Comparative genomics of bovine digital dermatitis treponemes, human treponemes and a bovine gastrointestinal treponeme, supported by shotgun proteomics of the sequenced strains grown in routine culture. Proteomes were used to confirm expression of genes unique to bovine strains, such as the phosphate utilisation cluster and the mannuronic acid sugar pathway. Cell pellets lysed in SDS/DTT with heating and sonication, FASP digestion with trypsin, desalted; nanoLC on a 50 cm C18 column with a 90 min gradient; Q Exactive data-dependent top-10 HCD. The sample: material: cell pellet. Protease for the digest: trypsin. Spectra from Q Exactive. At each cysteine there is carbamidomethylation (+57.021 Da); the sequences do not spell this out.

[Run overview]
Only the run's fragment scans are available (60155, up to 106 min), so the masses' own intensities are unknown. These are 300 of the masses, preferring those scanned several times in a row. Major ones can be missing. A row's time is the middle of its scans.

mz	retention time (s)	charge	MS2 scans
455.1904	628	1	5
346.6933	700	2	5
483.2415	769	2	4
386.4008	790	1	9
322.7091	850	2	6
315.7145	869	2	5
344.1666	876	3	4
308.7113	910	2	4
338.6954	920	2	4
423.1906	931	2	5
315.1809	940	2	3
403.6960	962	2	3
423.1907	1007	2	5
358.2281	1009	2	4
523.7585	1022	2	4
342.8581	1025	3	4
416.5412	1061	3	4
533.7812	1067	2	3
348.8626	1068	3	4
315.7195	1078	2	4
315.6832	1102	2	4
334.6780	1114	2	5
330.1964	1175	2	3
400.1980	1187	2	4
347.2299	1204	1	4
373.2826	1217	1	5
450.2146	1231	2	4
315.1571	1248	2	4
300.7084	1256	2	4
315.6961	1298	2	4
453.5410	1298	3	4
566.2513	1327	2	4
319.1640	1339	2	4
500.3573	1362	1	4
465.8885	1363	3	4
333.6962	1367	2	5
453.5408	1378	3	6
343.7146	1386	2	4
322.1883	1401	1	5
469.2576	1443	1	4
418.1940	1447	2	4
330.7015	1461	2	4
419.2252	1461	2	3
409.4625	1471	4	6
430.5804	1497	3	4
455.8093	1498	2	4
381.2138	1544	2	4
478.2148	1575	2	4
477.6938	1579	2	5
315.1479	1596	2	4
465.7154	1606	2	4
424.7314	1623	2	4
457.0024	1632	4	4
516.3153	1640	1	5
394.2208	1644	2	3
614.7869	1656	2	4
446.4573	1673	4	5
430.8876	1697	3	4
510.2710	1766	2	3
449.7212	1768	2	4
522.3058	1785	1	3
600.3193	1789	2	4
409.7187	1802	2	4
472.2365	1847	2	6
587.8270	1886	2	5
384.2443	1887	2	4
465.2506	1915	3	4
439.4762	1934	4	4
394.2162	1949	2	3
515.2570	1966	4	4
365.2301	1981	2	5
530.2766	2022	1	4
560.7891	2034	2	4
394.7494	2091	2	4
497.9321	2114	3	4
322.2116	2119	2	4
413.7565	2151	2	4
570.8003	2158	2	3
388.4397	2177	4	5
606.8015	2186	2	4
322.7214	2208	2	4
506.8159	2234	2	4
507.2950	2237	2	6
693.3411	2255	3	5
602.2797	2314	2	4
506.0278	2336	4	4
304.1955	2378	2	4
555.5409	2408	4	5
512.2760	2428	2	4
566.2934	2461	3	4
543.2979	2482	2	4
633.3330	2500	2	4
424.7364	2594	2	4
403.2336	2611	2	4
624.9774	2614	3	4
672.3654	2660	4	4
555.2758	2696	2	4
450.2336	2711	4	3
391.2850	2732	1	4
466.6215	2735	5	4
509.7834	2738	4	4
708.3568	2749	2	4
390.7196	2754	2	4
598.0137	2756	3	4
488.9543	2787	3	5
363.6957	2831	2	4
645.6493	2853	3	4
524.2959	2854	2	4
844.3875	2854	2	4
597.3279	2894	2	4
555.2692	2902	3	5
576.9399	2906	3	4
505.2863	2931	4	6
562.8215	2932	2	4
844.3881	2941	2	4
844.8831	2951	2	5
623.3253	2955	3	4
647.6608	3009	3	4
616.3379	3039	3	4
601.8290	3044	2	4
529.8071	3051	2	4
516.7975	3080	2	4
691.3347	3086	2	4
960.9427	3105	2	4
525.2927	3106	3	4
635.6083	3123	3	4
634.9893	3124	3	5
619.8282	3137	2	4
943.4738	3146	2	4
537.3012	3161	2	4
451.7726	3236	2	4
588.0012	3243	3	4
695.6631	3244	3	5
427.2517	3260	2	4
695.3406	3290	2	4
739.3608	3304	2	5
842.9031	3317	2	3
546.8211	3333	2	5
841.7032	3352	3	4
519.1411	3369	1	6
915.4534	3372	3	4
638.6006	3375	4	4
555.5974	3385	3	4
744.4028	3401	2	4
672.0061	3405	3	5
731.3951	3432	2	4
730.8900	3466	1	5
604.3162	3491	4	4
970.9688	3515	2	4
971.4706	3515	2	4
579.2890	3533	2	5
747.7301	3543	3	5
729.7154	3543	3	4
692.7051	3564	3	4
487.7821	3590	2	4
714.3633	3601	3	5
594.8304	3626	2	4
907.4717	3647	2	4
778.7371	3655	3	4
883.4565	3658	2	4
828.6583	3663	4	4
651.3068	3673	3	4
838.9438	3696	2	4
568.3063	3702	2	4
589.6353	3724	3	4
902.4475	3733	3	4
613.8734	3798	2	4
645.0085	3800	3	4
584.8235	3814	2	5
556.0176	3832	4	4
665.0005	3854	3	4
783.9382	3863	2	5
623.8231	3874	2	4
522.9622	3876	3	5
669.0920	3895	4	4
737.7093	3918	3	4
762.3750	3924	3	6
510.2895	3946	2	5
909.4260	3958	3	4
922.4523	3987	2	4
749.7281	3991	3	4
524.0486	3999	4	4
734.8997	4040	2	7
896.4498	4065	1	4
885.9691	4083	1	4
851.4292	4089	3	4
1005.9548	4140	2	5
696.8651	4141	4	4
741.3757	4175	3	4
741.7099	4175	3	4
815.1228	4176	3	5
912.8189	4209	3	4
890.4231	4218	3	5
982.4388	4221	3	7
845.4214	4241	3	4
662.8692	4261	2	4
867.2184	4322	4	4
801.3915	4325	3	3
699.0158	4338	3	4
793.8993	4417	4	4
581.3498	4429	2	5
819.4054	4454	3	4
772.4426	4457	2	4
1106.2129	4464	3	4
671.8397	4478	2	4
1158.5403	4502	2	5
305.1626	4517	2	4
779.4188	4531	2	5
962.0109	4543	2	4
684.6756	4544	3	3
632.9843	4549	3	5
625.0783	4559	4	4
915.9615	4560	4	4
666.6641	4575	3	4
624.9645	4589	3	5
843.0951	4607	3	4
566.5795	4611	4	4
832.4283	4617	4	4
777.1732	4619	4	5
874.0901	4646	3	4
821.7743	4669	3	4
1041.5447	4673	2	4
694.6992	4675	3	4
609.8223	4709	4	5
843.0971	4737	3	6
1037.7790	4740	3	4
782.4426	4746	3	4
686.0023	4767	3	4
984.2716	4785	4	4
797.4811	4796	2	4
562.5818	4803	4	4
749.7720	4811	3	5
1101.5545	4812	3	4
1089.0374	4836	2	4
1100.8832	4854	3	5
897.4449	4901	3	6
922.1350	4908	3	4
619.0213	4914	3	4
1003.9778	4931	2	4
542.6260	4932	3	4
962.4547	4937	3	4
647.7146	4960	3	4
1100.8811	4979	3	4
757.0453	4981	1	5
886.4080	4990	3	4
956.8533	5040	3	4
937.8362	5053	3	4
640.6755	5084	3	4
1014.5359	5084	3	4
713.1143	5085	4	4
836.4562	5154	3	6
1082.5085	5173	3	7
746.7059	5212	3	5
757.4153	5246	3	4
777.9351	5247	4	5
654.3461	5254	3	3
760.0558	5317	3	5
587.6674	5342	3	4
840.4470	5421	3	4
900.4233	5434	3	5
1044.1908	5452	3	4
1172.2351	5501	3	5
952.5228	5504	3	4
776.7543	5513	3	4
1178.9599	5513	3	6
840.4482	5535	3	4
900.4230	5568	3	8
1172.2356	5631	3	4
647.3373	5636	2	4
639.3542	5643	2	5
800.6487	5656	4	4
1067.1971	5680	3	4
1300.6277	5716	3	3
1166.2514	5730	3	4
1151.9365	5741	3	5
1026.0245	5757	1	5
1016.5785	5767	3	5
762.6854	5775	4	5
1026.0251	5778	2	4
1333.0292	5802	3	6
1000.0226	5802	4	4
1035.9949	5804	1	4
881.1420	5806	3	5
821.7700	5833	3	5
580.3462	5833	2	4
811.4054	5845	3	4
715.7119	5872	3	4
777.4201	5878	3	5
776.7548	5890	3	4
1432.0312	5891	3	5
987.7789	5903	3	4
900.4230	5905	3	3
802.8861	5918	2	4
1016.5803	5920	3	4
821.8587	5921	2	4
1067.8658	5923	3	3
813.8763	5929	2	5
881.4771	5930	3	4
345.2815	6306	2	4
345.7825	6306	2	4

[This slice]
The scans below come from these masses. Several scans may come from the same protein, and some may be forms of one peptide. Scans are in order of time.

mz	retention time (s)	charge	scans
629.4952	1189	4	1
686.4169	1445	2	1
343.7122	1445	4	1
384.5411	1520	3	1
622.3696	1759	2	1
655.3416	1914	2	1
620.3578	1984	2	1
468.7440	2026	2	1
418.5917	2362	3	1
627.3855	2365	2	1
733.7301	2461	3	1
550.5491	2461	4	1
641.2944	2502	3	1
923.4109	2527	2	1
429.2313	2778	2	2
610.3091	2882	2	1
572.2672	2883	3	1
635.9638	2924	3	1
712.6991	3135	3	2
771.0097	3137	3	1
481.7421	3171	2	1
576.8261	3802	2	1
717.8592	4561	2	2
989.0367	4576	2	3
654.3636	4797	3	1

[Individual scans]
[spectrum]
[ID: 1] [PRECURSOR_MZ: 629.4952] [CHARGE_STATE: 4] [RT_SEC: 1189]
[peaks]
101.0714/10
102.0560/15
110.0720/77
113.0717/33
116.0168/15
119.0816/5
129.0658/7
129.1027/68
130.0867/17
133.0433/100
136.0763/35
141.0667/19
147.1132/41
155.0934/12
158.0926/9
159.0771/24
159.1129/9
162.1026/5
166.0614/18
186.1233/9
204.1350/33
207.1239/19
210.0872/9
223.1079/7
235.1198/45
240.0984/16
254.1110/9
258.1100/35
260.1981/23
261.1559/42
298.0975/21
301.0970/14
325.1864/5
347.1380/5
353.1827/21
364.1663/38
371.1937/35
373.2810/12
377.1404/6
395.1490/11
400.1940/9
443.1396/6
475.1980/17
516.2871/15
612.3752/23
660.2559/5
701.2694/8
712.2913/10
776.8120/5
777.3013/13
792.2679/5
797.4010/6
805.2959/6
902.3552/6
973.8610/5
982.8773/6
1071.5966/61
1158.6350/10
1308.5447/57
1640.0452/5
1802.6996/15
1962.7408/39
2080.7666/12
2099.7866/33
Annotation: Q immonium (101.0714), E immonium (102.0560), H immonium (110.0720), y1-H2O (129.1027), y1-NH3 (130.0867), C(cam) immonium (133.0433), Y immonium (136.0763), b2-H2O (141.0667), y1 (147.1132), b2 (159.0771), y2-H2O (186.1233), y2 (204.1350), b3-H2O (301.0970), y3-NH3 (347.1380), y3 (364.1663), CPH internal (395.1490), DARG internal (400.1940), y12+++ (475.1980), y12++ (712.2913), y13++ (776.8120), y11 (1308.5447), y15 (1802.6996), y16 (1962.7408), y17 (2099.7866)
Suggested sequence: GTCPHCSYEDARGDQCEQCGK (confidence 0.99)

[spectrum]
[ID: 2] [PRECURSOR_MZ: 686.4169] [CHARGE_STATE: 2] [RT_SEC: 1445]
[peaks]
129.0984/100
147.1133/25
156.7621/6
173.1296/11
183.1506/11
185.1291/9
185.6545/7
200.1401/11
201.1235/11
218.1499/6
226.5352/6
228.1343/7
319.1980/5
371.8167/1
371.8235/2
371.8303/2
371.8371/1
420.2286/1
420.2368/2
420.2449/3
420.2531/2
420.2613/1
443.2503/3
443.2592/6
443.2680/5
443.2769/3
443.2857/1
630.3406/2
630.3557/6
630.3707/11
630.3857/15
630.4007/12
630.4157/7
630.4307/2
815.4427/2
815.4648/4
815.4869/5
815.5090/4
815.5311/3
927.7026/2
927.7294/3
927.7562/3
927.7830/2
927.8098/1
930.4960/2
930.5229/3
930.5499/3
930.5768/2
Annotation: y1 (147.1133), y2-H2O (200.1401), y2-NH3 (201.1235), y2 (218.1499), y3 (319.1980), y4 (420.2449), b8++ (420.2531), y6 (630.3857), y8 (815.5090), y9 (930.5229)
Suggested sequence: KLTVDGKPITTAK (confidence 0.99)

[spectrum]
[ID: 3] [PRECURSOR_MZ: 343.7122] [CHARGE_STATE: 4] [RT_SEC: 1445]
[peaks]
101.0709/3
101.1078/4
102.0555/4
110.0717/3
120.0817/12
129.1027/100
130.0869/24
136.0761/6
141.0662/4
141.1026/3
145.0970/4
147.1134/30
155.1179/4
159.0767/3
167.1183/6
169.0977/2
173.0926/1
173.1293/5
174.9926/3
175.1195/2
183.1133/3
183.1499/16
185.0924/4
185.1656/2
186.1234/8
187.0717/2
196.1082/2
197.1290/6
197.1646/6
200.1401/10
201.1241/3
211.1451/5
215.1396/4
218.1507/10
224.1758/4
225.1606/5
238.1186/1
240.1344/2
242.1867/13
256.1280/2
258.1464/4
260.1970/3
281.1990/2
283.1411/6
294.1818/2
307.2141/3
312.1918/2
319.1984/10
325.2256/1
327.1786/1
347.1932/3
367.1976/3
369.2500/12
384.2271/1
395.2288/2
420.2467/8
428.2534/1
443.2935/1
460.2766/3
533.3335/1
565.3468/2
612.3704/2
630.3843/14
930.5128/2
Same neutral mass as scan 2, at another charge and at about the same time. The peaks in common include that scan's y1, y2, y3, y4 and y6.
Annotation: a1 (101.1078), y1-H2O (129.1027), y1-NH3 (130.0869), y1 (147.1134), y2-H2O (200.1401), y2-NH3 (201.1241), y2 (218.1507), b2-H2O (224.1758), b2-NH3 (225.1606), b2 (242.1867), PIT-H2O internal (294.1818), PIT internal (312.1918), y3 (319.1984), b3-H2O (325.2256), y4 (420.2467), y5 (533.3335), y6-H2O (612.3704), y6 (630.3843)
Suggested sequence: KLTVDGKPITTAK (confidence 0.99)

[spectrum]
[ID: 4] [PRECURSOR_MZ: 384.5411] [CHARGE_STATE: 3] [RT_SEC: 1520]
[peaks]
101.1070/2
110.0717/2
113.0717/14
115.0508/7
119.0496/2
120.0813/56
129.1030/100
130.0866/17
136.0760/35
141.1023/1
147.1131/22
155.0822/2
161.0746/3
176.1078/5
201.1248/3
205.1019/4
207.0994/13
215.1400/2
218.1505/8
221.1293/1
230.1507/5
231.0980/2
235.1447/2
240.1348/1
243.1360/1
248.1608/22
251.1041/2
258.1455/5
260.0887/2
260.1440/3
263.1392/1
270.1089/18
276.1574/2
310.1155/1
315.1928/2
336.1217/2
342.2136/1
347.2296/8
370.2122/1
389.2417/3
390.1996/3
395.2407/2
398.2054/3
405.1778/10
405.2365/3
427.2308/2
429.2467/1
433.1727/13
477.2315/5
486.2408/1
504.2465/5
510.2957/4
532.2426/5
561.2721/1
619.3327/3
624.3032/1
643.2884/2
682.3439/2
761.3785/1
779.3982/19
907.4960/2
Annotation: K immonium (101.1070), F immonium (120.0813), y1-H2O (129.1030), y1-NH3 (130.0866), y1 (147.1131), y2-NH3 (201.1248), y2 (218.1505), GSD internal (260.0887), KGVG internal (342.2136), b5 (429.2467), y5 (477.2315), y6 (624.3032)
Suggested sequence: SKGVGVFGSDAK (confidence 0.90)
Further peaks fit a co-eluting peptide: GGMKPGDYVTK, 3+, precursor 384.86. Ions: b2 (115.0508), y2 (248.1608), y3 (347.2296), y4 (510.2957), b7 (643.2884), y6 (682.3439), y7 (779.3982), y8 (907.4960)

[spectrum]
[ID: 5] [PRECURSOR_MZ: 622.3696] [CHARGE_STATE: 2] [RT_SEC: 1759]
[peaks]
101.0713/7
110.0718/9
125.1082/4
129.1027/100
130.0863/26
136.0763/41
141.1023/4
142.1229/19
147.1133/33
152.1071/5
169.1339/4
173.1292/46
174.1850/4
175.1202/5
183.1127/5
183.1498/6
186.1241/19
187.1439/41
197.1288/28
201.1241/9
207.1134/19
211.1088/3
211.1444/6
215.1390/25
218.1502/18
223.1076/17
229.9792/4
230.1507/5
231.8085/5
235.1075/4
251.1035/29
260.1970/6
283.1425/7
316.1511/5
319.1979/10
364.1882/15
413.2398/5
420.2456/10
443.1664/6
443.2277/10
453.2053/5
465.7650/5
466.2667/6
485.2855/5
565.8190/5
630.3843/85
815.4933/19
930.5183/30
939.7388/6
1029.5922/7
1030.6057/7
Against scan 2, this peptide measures about 128.09 Da lighter. Shared peaks include scan 2's y1, y2, y3, y4, y6, y8 and y9.
Annotation: y1-H2O (129.1027), y1-NH3 (130.0863), y1 (147.1133), PI-CO internal (183.1498), GK internal (186.1241), a2 (187.1439), b2-H2O (197.1288), y2-NH3 (201.1241), PI internal (211.1444), b2 (215.1390), y2 (218.1502), TVD internal (316.1511), y3 (319.1979), PITT internal (413.2398), y4 (420.2456), y9++ (465.7650), y11++ (565.8190), y6 (630.3843), y8 (815.4933), y9 (930.5183), y10 (1029.5922)
Suggested sequence: LTVDGKPITTAK (confidence 0.99)

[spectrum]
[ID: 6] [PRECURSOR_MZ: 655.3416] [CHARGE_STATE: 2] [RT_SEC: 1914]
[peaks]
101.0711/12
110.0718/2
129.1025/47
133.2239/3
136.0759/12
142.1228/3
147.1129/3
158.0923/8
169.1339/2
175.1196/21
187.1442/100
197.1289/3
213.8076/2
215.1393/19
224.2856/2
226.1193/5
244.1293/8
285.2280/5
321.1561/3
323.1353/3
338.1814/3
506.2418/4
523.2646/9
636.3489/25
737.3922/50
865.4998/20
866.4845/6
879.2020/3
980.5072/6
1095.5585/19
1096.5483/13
Annotation: Y immonium (136.0759), y1-NH3 (158.0923), y1 (175.1196), a2 (187.1442), b2-H2O (197.1289), b2 (215.1393), DK internal (244.1293), y2-NH3 (321.1561), y2 (338.1814), y4-NH3 (506.2418), y4 (523.2646), y5 (636.3489), y6 (737.3922), y7 (865.4998), y8 (980.5072), y9 (1095.5585)
Suggested sequence: TLDDKTINAYR (confidence 0.99)

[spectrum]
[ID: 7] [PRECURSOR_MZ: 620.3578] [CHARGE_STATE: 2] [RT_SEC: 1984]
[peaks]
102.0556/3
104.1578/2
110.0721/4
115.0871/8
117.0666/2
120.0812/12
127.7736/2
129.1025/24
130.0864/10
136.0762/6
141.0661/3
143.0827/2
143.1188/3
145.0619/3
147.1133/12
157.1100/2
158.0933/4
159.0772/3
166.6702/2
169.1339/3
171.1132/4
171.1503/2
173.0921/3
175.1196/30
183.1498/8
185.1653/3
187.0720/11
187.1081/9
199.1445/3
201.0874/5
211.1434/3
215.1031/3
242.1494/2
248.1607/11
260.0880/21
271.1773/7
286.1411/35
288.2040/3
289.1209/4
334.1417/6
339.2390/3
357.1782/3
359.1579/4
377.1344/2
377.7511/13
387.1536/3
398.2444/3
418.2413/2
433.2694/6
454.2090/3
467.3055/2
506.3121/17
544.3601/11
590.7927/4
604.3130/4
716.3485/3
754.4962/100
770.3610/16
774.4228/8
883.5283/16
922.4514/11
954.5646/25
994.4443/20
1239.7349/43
Annotation: E immonium (102.0556), VA-CO internal (143.1188), y1-H2O (157.1100), y1-NH3 (158.0933), a2 (159.0772), VA internal (171.1132), AE-CO internal (173.0921), y1 (175.1196), PI-CO internal (183.1498), b2 (187.0720), DV-CO internal (187.1081), AE internal (201.0874), PI internal (211.1434), DV internal (215.1031), QL internal (242.1494), y2-NH3 (271.1773), b3 (286.1411), y2 (288.2040), PIK internal (339.2390), b4 (357.1782), y6++ (377.7511), y7-H2O++ (433.2694), y4 (544.3601), y6 (754.4962)
Suggested sequence: ADVAEPIKQLR (confidence 0.99)

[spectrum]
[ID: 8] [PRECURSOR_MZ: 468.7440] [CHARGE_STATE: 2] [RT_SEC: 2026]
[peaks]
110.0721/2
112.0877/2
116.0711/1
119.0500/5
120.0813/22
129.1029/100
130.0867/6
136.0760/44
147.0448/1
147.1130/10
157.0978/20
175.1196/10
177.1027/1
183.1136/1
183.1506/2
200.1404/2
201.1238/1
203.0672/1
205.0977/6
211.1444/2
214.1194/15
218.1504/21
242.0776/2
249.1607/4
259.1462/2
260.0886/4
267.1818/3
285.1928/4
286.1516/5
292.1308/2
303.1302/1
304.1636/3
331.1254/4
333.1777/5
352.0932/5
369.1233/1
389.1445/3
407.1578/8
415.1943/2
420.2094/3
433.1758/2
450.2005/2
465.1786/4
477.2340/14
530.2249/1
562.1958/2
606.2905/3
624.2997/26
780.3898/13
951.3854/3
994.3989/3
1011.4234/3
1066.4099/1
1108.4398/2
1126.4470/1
Against scan 4, this peptide measures about 215.13 Da lighter. Recurring here: scan 4's y1, y2, y5 and y6. Moved by the same mass: that scan's b5 to 214.1194 (b3 here).
Annotation: F immonium (120.0813), a2 (129.1029), y1-NH3 (130.0867), y1 (147.1130), b2 (157.0978), FG-CO internal (177.1027), y2-H2O (200.1404), y2-NH3 (201.1238), SD internal (203.0672), FG internal (205.0977), b3 (214.1194), y2 (218.1504), GSD-H2O internal (242.0776), GSD internal (260.0886), FGS internal (292.1308), GVF internal (304.1636), GSDA internal (331.1254), y3 (333.1777), FGSD internal (407.1578), y4 (420.2094), y5 (477.2340), y6-H2O (606.2905), y6 (624.2997), y8 (780.3898)
Suggested sequence: GVGVFGSDAK (confidence 0.99)

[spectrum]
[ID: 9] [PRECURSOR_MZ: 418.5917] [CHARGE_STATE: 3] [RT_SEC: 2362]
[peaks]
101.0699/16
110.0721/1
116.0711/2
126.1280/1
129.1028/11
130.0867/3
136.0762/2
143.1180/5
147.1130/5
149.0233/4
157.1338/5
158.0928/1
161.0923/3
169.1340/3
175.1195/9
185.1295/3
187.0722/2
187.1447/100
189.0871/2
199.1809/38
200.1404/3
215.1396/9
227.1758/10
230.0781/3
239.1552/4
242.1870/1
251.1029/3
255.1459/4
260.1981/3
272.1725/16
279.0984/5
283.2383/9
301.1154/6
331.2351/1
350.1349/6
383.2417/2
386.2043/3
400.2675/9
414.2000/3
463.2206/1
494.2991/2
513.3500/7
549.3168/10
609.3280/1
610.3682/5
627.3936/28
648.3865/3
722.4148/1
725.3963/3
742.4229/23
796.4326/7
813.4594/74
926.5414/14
Annotation: IA-CO internal (157.1338), y1-NH3 (158.0928), y1 (175.1195), IA internal (185.1295), AD internal (187.0722), a2 (187.1447), b2 (215.1396), DN internal (230.0781), LK internal (242.1870), y2-NH3 (255.1459), y2 (272.1725), ADN internal (301.1154), y3-NH3 (383.2417), y3 (400.2675), IADN internal (414.2000), y4 (513.3500), y5-NH3 (610.3682), y5 (627.3936), y6-NH3 (725.3963), y6 (742.4229), y7-NH3 (796.4326), y7 (813.4594), y8 (926.5414)
Suggested sequence: TIIIADNLKPR (confidence 0.99)
Further peaks fit a co-eluting peptide: LIDYAIK, 2+, precursor 418.25. Ions: y1 (147.1130), b2 (227.1758), y2 (260.1981), y3 (331.2351), y4 (494.2991), y5 (609.3280), y6 (722.4148)

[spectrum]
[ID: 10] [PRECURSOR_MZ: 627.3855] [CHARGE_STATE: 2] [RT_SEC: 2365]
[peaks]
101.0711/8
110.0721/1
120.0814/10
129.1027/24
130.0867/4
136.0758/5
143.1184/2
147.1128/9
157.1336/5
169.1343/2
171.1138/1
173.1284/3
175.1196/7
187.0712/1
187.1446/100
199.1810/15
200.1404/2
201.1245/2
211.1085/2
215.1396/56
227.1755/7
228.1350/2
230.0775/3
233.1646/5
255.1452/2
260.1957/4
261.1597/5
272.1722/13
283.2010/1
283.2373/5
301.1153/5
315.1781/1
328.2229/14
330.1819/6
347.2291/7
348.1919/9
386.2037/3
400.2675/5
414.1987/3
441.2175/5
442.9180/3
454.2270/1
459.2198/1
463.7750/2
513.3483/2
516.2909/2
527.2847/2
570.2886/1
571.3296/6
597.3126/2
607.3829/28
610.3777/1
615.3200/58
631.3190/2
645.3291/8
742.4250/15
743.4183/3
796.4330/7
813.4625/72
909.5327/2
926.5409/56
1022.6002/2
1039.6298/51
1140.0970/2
Same neutral mass as scan 9, at another charge and at about the same time. Recurring here: scan 9's b2, y1, y2, y3, y4, y6, y7 and y8.
Annotation: y1 (175.1196), AD internal (187.0712), a2 (187.1446), II-CO internal (199.1810), NL-CO internal (200.1404), b2 (215.1396), II internal (227.1755), NL internal (228.1350), DN internal (230.0775), y2-NH3 (255.1452), y2 (272.1722), ADN internal (301.1153), b3 (328.2229), y3 (400.2675), IADN internal (414.1987), y8++ (463.7750), y4 (513.3483), y6 (742.4250), y7-NH3 (796.4330), y7 (813.4625), y8 (926.5409), y9-NH3 (1022.6002), y9 (1039.6298)
Suggested sequence: TIIIADNLKPR (confidence 0.99)

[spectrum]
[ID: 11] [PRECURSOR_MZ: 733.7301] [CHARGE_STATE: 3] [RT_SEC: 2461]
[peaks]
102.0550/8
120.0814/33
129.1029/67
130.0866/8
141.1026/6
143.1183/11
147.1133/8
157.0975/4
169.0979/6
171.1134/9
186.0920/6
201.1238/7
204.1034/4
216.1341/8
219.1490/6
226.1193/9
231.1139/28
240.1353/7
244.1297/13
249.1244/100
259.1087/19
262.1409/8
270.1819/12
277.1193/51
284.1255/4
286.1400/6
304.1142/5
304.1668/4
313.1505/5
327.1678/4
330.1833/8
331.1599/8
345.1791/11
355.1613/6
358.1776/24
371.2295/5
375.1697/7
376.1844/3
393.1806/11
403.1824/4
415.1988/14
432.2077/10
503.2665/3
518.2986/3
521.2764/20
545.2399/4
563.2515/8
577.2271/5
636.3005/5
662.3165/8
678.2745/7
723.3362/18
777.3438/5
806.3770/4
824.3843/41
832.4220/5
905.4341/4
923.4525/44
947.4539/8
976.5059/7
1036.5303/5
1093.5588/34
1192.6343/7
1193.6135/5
Annotation: E immonium (102.0550), F immonium (120.0814), y1-H2O (129.1029), y1-NH3 (130.0866), y1 (147.1133), b2 (216.1341), b3-H2O (327.1678), b3 (345.1791), y9 (976.5059), b11-NH3 (1093.5588)
Suggested sequence: SKEPAAPAKETLPADAIFSQK (confidence 0.60); else something else (confidence 0.40)

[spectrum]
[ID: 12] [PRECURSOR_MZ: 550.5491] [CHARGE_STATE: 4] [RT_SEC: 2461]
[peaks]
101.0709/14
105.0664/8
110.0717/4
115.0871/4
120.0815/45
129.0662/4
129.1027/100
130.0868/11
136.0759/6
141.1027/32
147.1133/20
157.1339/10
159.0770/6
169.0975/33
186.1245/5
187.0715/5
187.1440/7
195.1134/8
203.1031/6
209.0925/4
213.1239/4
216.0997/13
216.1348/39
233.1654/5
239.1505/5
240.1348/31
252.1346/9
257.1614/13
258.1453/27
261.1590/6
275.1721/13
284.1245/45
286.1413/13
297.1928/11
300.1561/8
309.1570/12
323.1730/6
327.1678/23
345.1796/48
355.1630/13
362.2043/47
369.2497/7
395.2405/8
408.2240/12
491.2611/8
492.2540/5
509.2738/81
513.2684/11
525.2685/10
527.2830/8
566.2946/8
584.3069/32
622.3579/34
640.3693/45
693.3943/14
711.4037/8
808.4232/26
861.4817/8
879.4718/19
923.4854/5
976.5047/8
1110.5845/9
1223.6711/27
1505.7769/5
Annotation: Q immonium (101.0709), F immonium (120.0815), y1-H2O (129.1027), y1-NH3 (130.0868), PA-CO internal (141.1027), y1 (147.1133), AD-CO internal (159.0770), PA internal (169.0975), AD internal (187.0715), SQ internal (216.0997), b2 (216.1348), IF-CO internal (233.1654), PAA internal (240.1348), y2-H2O (257.1614), y2-NH3 (258.1453), IF internal (261.1590), y2 (275.1721), PAD internal (284.1245), PAK internal (297.1928), DAI internal (300.1561), b3-H2O (327.1678), b3 (345.1796), PADA internal (355.1630), y3 (362.2043), PAAPA internal (408.2240), y4-H2O (491.2611), y4 (509.2738), b5 (513.2684), PAKET internal (527.2830), b6-H2O (566.2946), b6 (584.3069), y5 (622.3579), PAKETL internal (640.3693), y6 (693.3943), y7 (808.4232), y9 (976.5047), b11 (1110.5845), b12 (1223.6711)
Suggested sequence: SKEPAAPAKETLPADAIFSQK (confidence 0.99)

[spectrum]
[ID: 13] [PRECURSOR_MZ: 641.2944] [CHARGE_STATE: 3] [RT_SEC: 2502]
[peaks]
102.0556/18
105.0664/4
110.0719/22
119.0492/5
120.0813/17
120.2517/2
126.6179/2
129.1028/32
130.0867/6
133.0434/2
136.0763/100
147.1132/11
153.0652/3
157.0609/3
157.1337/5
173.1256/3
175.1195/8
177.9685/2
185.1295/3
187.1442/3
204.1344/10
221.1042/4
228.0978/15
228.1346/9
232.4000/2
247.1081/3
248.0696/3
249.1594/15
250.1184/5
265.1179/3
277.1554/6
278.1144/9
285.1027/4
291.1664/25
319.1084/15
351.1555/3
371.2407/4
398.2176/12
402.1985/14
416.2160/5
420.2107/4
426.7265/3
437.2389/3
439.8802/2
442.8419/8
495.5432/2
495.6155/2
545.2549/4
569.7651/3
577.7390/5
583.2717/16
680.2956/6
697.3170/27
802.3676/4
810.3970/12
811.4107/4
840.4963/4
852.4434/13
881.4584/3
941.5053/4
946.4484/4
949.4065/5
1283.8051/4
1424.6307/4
Annotation: E immonium (102.0556), H immonium (110.0719), F immonium (120.0813), y1-H2O (129.1028), y1-NH3 (130.0867), Y immonium (136.0763), y1 (147.1132), y2 (204.1344), LN internal (228.1346), YL-CO internal (249.1594), NY-CO internal (250.1184), YL internal (277.1554), NY internal (278.1144), HM[Oxidation] internal (285.1027), y3 (291.1664), b6-H2O++ (351.1555), b3 (398.2176), y4-H2O (402.1985), y4 (420.2107), b4 (545.2549), y5 (583.2717), y6-NH3 (680.2956), y6 (697.3170), y7 (810.3970), b8 (949.4065)
Suggested sequence: LFHM[Oxidation]SSTEYLNYESGK (confidence 0.99)

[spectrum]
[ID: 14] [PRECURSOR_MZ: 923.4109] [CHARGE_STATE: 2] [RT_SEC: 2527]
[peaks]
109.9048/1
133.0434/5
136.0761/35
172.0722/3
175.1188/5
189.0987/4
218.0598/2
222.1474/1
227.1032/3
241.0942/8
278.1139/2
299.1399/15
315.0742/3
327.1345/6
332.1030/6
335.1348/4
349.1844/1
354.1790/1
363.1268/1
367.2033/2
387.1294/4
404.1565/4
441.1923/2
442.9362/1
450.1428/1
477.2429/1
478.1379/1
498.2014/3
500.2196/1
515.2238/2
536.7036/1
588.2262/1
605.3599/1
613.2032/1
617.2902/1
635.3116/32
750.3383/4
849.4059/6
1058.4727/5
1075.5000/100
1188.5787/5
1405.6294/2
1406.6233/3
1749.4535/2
Annotation: C(cam) immonium (133.0434), Y immonium (136.0761), NG internal (172.0722), y1 (175.1188), GC internal (218.0598), PE internal (227.1032), YN internal (278.1139), a2 (299.1399), b2 (327.1345), NGC internal (332.1030), YNG internal (335.1348), y3 (349.1844), y4 (477.2429), b4 (498.2014), CIPE internal (500.2196), y6 (635.3116), y7 (750.3383), y8 (849.4059), y10-NH3 (1058.4727), y10 (1075.5000), y11 (1188.5787), y13 (1405.6294), y13 M+1 (1406.6233)
Suggested sequence: YYNGCIPEVDGTQSSR (confidence 0.99)

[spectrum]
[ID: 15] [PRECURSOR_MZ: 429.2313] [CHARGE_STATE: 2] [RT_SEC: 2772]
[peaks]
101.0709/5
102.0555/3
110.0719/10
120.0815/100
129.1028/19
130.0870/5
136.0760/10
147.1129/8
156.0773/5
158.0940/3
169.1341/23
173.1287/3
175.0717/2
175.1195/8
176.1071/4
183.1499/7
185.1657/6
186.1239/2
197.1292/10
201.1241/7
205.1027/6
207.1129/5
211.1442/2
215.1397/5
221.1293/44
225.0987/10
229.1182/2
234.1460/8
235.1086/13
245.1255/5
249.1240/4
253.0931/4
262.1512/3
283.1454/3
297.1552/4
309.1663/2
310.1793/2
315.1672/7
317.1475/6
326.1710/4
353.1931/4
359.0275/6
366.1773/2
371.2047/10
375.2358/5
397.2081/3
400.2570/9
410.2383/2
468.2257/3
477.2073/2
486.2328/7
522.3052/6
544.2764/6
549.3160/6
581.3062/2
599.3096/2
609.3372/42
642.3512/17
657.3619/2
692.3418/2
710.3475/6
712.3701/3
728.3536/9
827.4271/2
Annotation: F immonium (120.0815), y1-NH3 (158.0940), IS-CO internal (173.1287), y1 (175.1195), IS internal (201.1241), FS-CO internal (207.1129), a2 (221.1293), FS internal (235.1086), y2-NH3 (245.1255), b2 (249.1240), y2 (262.1512), y3 (375.2358), y4 (522.3052), y5 (609.3372)
Suggested sequence: TFSFISR (confidence 0.99)

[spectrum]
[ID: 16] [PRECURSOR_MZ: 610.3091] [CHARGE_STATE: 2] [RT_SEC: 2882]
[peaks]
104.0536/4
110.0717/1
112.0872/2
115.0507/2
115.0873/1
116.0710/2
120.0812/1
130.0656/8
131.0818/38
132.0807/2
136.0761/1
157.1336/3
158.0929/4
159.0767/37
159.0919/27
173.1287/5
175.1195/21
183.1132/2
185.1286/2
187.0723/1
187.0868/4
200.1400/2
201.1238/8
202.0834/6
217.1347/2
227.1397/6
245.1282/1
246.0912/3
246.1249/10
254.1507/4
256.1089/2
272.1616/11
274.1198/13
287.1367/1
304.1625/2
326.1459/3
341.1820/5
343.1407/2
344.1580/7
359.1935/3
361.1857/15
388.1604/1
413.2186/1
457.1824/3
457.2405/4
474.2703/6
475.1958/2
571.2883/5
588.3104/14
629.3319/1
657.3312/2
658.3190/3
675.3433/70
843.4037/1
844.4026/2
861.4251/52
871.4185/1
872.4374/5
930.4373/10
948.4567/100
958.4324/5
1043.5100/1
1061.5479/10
Annotation: R-NH3 immonium (112.0872), a2 (131.0818), AL-CO internal (157.1336), y1-NH3 (158.0929), b2 (159.0767), W immonium (159.0919), LS-CO internal (173.1287), y1 (175.1195), LS-H2O internal (183.1132), AL internal (185.1286), GE internal (187.0723), LS internal (201.1238), SN internal (202.0834), SW-CO internal (246.1249), b3-H2O (254.1507), SW-H2O internal (256.1089), b3 (272.1616), SW internal (274.1198), y2-NH3 (287.1367), y2 (304.1625), b4-H2O (341.1820), y3-NH3 (344.1580), b4 (359.1935), y3 (361.1857), WSN internal (388.1604), y4-NH3 (457.2405), y4 (474.2703), SWSN internal (475.1958), y5-NH3 (571.2883), y5 (588.3104), y6-H2O (657.3312), y6-NH3 (658.3190), y6 (675.3433), y7-NH3 (844.4026), y7 (861.4251), y8-H2O (930.4373), y8 (948.4567), y9 (1061.5479)
Suggested sequence: SALSWSNIGER (confidence 0.99)

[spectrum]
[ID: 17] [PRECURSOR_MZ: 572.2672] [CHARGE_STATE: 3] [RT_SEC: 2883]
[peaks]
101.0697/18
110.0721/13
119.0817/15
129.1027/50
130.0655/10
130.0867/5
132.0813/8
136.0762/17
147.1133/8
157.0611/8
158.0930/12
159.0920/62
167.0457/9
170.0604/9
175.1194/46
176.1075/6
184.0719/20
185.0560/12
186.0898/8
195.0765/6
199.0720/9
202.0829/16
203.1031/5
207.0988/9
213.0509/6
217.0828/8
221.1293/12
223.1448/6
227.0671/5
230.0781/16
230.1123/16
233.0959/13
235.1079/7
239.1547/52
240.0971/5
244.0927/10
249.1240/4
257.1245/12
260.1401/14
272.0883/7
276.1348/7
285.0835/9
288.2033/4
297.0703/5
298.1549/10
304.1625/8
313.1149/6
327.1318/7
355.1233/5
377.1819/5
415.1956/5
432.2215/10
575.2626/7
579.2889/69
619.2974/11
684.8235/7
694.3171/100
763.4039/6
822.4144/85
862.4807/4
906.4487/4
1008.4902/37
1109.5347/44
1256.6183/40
Annotation: Q immonium (101.0697), y1-NH3 (158.0930), W immonium (159.0920), y1 (175.1194), DT-H2O internal (199.0720), a2 (202.0829), b2-NH3 (213.0509), DT internal (217.0828), FT-CO internal (221.1293), b2 (230.0781), TQ internal (230.1123), FT internal (249.1240), QF internal (276.1348), y2 (304.1625), b3-H2O (313.1149), TQF internal (377.1819), y3-NH3 (415.1956), y3 (432.2215), y4 (579.2889), y5 (694.3171), y6 (822.4144), y7 (1008.4902), y8 (1109.5347), y9 (1256.6183)
Suggested sequence: NDTQFTWKDFQER (confidence 0.99)

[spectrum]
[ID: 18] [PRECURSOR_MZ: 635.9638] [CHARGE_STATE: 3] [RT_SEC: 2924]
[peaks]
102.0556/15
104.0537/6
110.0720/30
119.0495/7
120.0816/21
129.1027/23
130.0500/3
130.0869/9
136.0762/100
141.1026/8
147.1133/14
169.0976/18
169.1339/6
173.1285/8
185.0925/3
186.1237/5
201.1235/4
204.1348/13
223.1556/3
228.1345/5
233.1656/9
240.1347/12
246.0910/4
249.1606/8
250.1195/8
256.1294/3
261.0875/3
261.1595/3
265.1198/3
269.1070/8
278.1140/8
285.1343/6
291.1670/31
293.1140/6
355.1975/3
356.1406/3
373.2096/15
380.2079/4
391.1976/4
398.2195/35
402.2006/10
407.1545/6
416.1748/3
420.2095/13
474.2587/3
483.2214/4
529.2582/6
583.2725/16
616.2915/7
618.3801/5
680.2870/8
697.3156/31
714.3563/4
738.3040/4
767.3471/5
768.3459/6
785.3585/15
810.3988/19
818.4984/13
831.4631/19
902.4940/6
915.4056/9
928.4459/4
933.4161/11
Compared with scan 13, this peptide measures about 15.99 Da lighter. Recurring here: that scan's b3, y1, y2, y3, y4, y5, y6 and y7. Shifted by that mass: scan 13's b4 to 529.2582, b8 to 933.4161.
Annotation: E immonium (102.0556), M immonium (104.0537), H immonium (110.0720), F immonium (120.0816), y1-H2O (129.1027), y1-NH3 (130.0869), Y immonium (136.0762), y1 (147.1133), y2-H2O (186.1237), y2 (204.1348), LN internal (228.1345), a2 (233.1656), NY-CO internal (250.1195), b4-H2O++ (256.1294), b2 (261.1595), EY-CO internal (265.1198), HM internal (269.1070), NY internal (278.1140), FH internal (285.1343), y3 (291.1670), EY internal (293.1140), HMS internal (356.1406), b3-H2O (380.2079), YLN internal (391.1976), b3 (398.2195), y4-H2O (402.2006), NYE internal (407.1545), FHM internal (416.1748), y4 (420.2095), b4 (529.2582), y5 (583.2725), b5 (616.2915), y6-NH3 (680.2870), y6 (697.3156), y7 (810.3988), b8-H2O (915.4056), b8 (933.4161)
Suggested sequence: LFHMSSTEYLNYESGK (confidence 0.99)
Further peaks fit a co-eluting peptide: ISPAAPLFTPEK, 2+, precursor 635.86. Ions: b2 (201.1235), y3 (373.2096), y4 (474.2587), y7 (831.4631), y8 (902.4940)

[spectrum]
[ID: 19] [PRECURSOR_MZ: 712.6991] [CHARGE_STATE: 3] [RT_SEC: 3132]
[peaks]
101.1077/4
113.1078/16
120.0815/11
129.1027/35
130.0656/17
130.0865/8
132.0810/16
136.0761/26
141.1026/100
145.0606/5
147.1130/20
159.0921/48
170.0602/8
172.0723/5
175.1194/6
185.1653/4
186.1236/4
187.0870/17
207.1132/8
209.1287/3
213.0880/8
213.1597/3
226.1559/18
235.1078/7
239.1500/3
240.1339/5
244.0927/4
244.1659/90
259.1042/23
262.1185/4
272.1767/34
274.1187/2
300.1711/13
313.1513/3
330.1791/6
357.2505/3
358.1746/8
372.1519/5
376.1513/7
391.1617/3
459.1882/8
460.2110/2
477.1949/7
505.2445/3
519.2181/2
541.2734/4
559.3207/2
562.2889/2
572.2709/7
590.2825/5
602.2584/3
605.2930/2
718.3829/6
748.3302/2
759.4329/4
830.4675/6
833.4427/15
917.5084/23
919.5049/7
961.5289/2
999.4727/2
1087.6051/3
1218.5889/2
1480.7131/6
Annotation: K immonium (101.1077), F immonium (120.0815), y1-H2O (129.1027), y1-NH3 (130.0865), Y immonium (136.0761), y1 (147.1130), W immonium (159.0921), y2-H2O (226.1559), y2 (244.1659), SGN internal (259.1042), a2 (272.1767), b2 (300.1711), y3 (357.2505), SGNV internal (358.1746), NEQ internal (372.1519), PDY internal (376.1513), FNE internal (391.1617), PDYT internal (477.1949), FNEQ internal (519.2181), PDYTI internal (590.2825), y6-H2O (718.3829), y7 (833.4427), y8 (961.5289)
Suggested sequence: IWSGNVFNEQKPDYTIPK (confidence 0.90)
Further peaks fit a co-eluting peptide: YATGISASLALAER, 2+, precursor 711.89. Ions: y1 (175.1194), b2 (235.1078), y5 (559.3207), y7 (759.4329), y9 (917.5084), y11 (1087.6051)

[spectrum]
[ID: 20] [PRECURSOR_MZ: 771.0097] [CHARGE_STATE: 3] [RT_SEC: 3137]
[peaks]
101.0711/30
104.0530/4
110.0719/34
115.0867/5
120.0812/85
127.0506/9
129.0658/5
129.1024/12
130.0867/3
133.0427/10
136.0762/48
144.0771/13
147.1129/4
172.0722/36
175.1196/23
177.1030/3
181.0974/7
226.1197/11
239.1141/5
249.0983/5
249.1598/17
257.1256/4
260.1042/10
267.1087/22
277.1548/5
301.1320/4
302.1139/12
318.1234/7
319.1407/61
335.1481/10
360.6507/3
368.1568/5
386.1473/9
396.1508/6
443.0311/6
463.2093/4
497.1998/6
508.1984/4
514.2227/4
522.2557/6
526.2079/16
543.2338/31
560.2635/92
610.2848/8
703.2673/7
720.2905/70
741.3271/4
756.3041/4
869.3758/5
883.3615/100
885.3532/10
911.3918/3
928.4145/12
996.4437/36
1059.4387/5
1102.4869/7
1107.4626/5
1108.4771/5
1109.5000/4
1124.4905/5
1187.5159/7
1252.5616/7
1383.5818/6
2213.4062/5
Annotation: Q immonium (101.0711), M immonium (104.0530), H immonium (110.0719), F immonium (120.0812), C(cam) immonium (133.0427), Y immonium (136.0762), a2 (144.0771), b2 (172.0722), y1 (175.1196), PQ internal (226.1197), EH-CO internal (239.1141), EH-H2O internal (249.0983), LY-CO internal (249.1598), QQ internal (257.1256), EH internal (267.1087), LY internal (277.1548), b3-H2O (301.1320), b3-NH3 (302.1139), y2-NH3 (318.1234), b3 (319.1407), y2 (335.1481), y5++ (360.6507), TEH internal (368.1568), CPQ internal (386.1473), EHE internal (396.1508), y3 (463.2093), TEHE internal (497.1998), HEMQ internal (526.2079), y4-NH3 (543.2338), y4 (560.2635), y5-NH3 (703.2673), y5 (720.2905), y6 (883.3615), b8-NH3 (911.3918), b8 (928.4145), y7 (996.4437), y8-NH3 (1107.4626), y8 (1124.4905), b10 (1187.5159), y9 (1252.5616), y10 (1383.5818)
Suggested sequence: NGFITEHEMQQLYCPQCR (confidence 0.99)

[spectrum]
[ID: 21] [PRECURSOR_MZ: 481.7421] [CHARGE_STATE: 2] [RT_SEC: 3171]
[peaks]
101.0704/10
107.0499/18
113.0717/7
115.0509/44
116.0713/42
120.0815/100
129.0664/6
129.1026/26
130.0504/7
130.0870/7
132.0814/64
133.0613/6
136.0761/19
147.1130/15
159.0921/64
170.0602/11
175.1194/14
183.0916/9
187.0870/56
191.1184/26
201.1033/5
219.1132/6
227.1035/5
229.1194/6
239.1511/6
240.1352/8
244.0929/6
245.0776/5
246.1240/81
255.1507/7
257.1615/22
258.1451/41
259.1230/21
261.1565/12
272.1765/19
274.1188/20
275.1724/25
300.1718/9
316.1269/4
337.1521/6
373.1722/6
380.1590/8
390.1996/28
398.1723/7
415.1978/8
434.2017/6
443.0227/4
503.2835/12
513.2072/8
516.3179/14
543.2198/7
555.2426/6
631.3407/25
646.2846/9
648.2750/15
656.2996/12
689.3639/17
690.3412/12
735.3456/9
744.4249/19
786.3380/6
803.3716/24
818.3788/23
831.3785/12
Annotation: Q immonium (101.0704), y1-H2O (129.1026), y1-NH3 (130.0870), y1 (147.1130), W immonium (159.0921), a2 (246.1240), y2-H2O (257.1615), y2-NH3 (258.1451), b2 (274.1188), y2 (275.1724), y3-NH3 (373.1722), y3 (390.1996), WLD internal (415.1978), y4 (503.2835), y5 (689.3639)
Suggested sequence: SWWLDQK (confidence 0.99)

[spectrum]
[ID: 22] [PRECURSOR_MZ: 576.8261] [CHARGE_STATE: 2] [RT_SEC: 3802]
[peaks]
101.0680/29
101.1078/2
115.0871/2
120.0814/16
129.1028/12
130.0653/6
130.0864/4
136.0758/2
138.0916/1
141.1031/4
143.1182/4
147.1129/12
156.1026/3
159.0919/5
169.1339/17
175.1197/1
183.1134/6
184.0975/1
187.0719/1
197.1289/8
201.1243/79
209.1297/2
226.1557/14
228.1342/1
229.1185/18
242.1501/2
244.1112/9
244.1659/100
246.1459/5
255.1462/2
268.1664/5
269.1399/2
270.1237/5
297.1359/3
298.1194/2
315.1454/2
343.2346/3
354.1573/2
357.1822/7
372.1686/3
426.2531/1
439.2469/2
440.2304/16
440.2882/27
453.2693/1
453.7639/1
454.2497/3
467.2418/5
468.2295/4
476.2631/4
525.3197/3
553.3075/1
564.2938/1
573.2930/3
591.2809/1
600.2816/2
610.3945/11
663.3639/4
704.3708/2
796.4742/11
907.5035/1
Annotation: K immonium (101.1078), y1-H2O (129.1028), y1-NH3 (130.0864), y1 (147.1129), W immonium (159.0919), PV-CO internal (169.1339), PV internal (197.1289), a2 (201.1243), y2-H2O (226.1557), b2 (229.1185), LQ internal (242.1501), WG internal (244.1112), y2 (244.1659), GIP internal (268.1664), QW internal (315.1454), y3 (343.2346), b3 (357.1822), QWG internal (372.1686), y4 (440.2882), WGIP internal (454.2497), b5 (600.2816), y6 (610.3945), y7 (796.4742), y8-NH3 (907.5035)
Suggested sequence: DLQWGIPVPK (confidence 0.99)

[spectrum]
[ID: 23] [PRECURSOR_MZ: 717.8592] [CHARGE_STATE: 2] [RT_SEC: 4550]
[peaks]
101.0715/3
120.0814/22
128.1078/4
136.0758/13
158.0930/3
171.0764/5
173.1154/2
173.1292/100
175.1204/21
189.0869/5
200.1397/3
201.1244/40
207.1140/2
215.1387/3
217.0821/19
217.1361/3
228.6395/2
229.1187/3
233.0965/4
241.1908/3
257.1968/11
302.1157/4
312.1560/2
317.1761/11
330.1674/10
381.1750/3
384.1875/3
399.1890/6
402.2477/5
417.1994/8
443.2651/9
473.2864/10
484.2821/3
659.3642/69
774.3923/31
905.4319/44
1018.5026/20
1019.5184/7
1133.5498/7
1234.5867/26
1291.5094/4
Annotation: y1-NH3 (158.0930), a2 (173.1292), y1 (175.1204), TD-CO internal (189.0869), b2 (201.1244), IT internal (215.1387), TD internal (217.0821), DL internal (229.1187), DW internal (302.1157), ITD-H2O internal (312.1560), ITD internal (330.1674), b4-H2O (399.1890), y3 (402.2477), b4 (417.1994), y4 (473.2864), y5 (659.3642), y6 (774.3923), y7 (905.4319), y9 (1133.5498), y10 (1234.5867)
Suggested sequence: SITDLMDWANLR (confidence 0.99)

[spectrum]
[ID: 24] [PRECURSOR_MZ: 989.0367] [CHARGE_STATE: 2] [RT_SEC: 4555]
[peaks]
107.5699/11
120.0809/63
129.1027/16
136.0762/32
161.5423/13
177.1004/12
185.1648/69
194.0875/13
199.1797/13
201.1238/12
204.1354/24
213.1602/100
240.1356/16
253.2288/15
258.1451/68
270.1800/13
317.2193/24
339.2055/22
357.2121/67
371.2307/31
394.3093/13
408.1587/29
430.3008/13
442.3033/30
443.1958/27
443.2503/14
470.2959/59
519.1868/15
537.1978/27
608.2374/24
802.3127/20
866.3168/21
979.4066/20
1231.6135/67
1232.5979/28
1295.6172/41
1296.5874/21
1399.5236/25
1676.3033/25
Annotation: y1-H2O (129.1027), Y immonium (136.0762), a2 (185.1648), y2 (204.1354), b2 (213.1602), LSG-H2O internal (240.1356), LSG internal (258.1451), GLV internal (270.1800), y3 (317.2193), SGLV internal (357.2121), ILSG internal (371.2307), PYM[Oxidation] internal (408.1587), y4 (430.3008), a5 (442.3033), b5 (470.2959), PYM[Oxidation]E internal (537.1978), PYM[Oxidation]EA internal (608.2374), y11-CH4SO (1231.6135), y11 (1295.6172)
Suggested sequence: VILSGLVPYM[Oxidation]EAEEILGK (confidence 0.90)

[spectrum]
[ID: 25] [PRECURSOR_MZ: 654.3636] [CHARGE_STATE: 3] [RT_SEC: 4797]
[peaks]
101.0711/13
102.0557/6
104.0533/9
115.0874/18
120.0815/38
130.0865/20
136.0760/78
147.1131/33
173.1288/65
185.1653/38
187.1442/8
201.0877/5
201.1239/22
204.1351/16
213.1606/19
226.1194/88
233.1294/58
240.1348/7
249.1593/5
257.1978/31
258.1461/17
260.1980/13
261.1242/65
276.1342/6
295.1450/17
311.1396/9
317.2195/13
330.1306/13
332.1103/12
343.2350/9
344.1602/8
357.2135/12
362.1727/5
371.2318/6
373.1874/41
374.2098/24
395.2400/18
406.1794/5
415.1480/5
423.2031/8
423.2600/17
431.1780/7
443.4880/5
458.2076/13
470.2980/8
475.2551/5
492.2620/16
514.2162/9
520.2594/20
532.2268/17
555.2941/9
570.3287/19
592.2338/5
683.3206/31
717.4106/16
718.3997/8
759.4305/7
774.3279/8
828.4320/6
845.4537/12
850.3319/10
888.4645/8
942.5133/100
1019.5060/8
Against scan 24, the neutral mass is about 15.99 Da lighter. Shared peaks include scan 24's b2, b5, y2 and y3.
Annotation: E immonium (102.0557), M immonium (104.0533), y1-NH3 (130.0865), Y immonium (136.0760), y1 (147.1131), a2 (185.1653), y2 (204.1351), b2 (213.1606), LSG-H2O internal (240.1348), LSG internal (258.1461), y3 (317.2195), EAE internal (330.1306), SGLV internal (357.2135), ILSG internal (371.2318), b5 (470.2980), y7 (759.4305), y8 (888.4645), y9 (1019.5060)
Suggested sequence: VILSGLVPYMEAEEILGK (confidence 0.90)
Further peaks fit a co-eluting peptide: TVDDTPYLIPQFFYIK, 3+, precursor 654.01. Ions: b2 (201.1239), y2 (260.1980), y3 (423.2600), b4 (431.1780), b5 (532.2268), y4 (570.3287), y6 (845.4537), y7 (942.5133)

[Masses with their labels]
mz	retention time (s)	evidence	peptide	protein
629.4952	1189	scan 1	GTCPHCSYEDARGDQCEQCGK	metG
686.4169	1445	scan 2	KLTVDGKPITTAK	metG
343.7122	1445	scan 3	KLTVDGKPITTAK	metG
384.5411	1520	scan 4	SKGVGVFGSDAK	metG
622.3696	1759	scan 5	LTVDGKPITTAK	metG
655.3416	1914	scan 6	TLDDKTINAYR	metG
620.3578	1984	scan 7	ADVAEPIKQLR	metG
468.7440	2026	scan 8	GVGVFGSDAK	metG
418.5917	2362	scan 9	TIIIADNLKPR	metG
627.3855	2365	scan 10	TIIIADNLKPR	metG
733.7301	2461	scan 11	SKEPAAPAKETLPADAIFSQK (uncertain)	metG, if the peptide is right
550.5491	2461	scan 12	SKEPAAPAKETLPADAIFSQK	metG
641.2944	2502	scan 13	LFHM[Oxidation]SSTEYLNYESGK	metG
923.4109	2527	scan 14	YYNGCIPEVDGTQSSR	metG
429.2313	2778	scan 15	TFSFISR	metG
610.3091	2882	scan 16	SALSWSNIGER	metG
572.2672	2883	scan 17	NDTQFTWKDFQER	metG
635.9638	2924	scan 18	LFHMSSTEYLNYESGK	metG
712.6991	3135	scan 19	IWSGNVFNEQKPDYTIPK	metG
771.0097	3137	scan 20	NGFITEHEMQQLYCPQCR	metG
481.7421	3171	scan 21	SWWLDQK	metG
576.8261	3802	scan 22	DLQWGIPVPK	metG
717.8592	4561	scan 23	SITDLMDWANLR	metG
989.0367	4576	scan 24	VILSGLVPYM[Oxidation]EAEEILGK	metG
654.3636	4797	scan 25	VILSGLVPYMEAEEILGK	metG

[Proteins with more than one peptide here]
- Scans 1, 2, 3, 4, 5, 6, 7, 8, 9, 10, 12, 13, 14, 15, 16, 17, 18, 19, 20, 21, 22, 23, 24 and 25: 20 peptides of Methionine--tRNA ligase (metG, A0A0B7GWC0, Treponema phagedenis). These scans cover residues 113-130, 140-160, 235-244, 279-285, 319-334, 338-349, 370-382, 398-431, 440-451, 521-549, 564-574, 587-607, 641-669 and 755-767 of its 774 residues. Scan 11 may belong here too.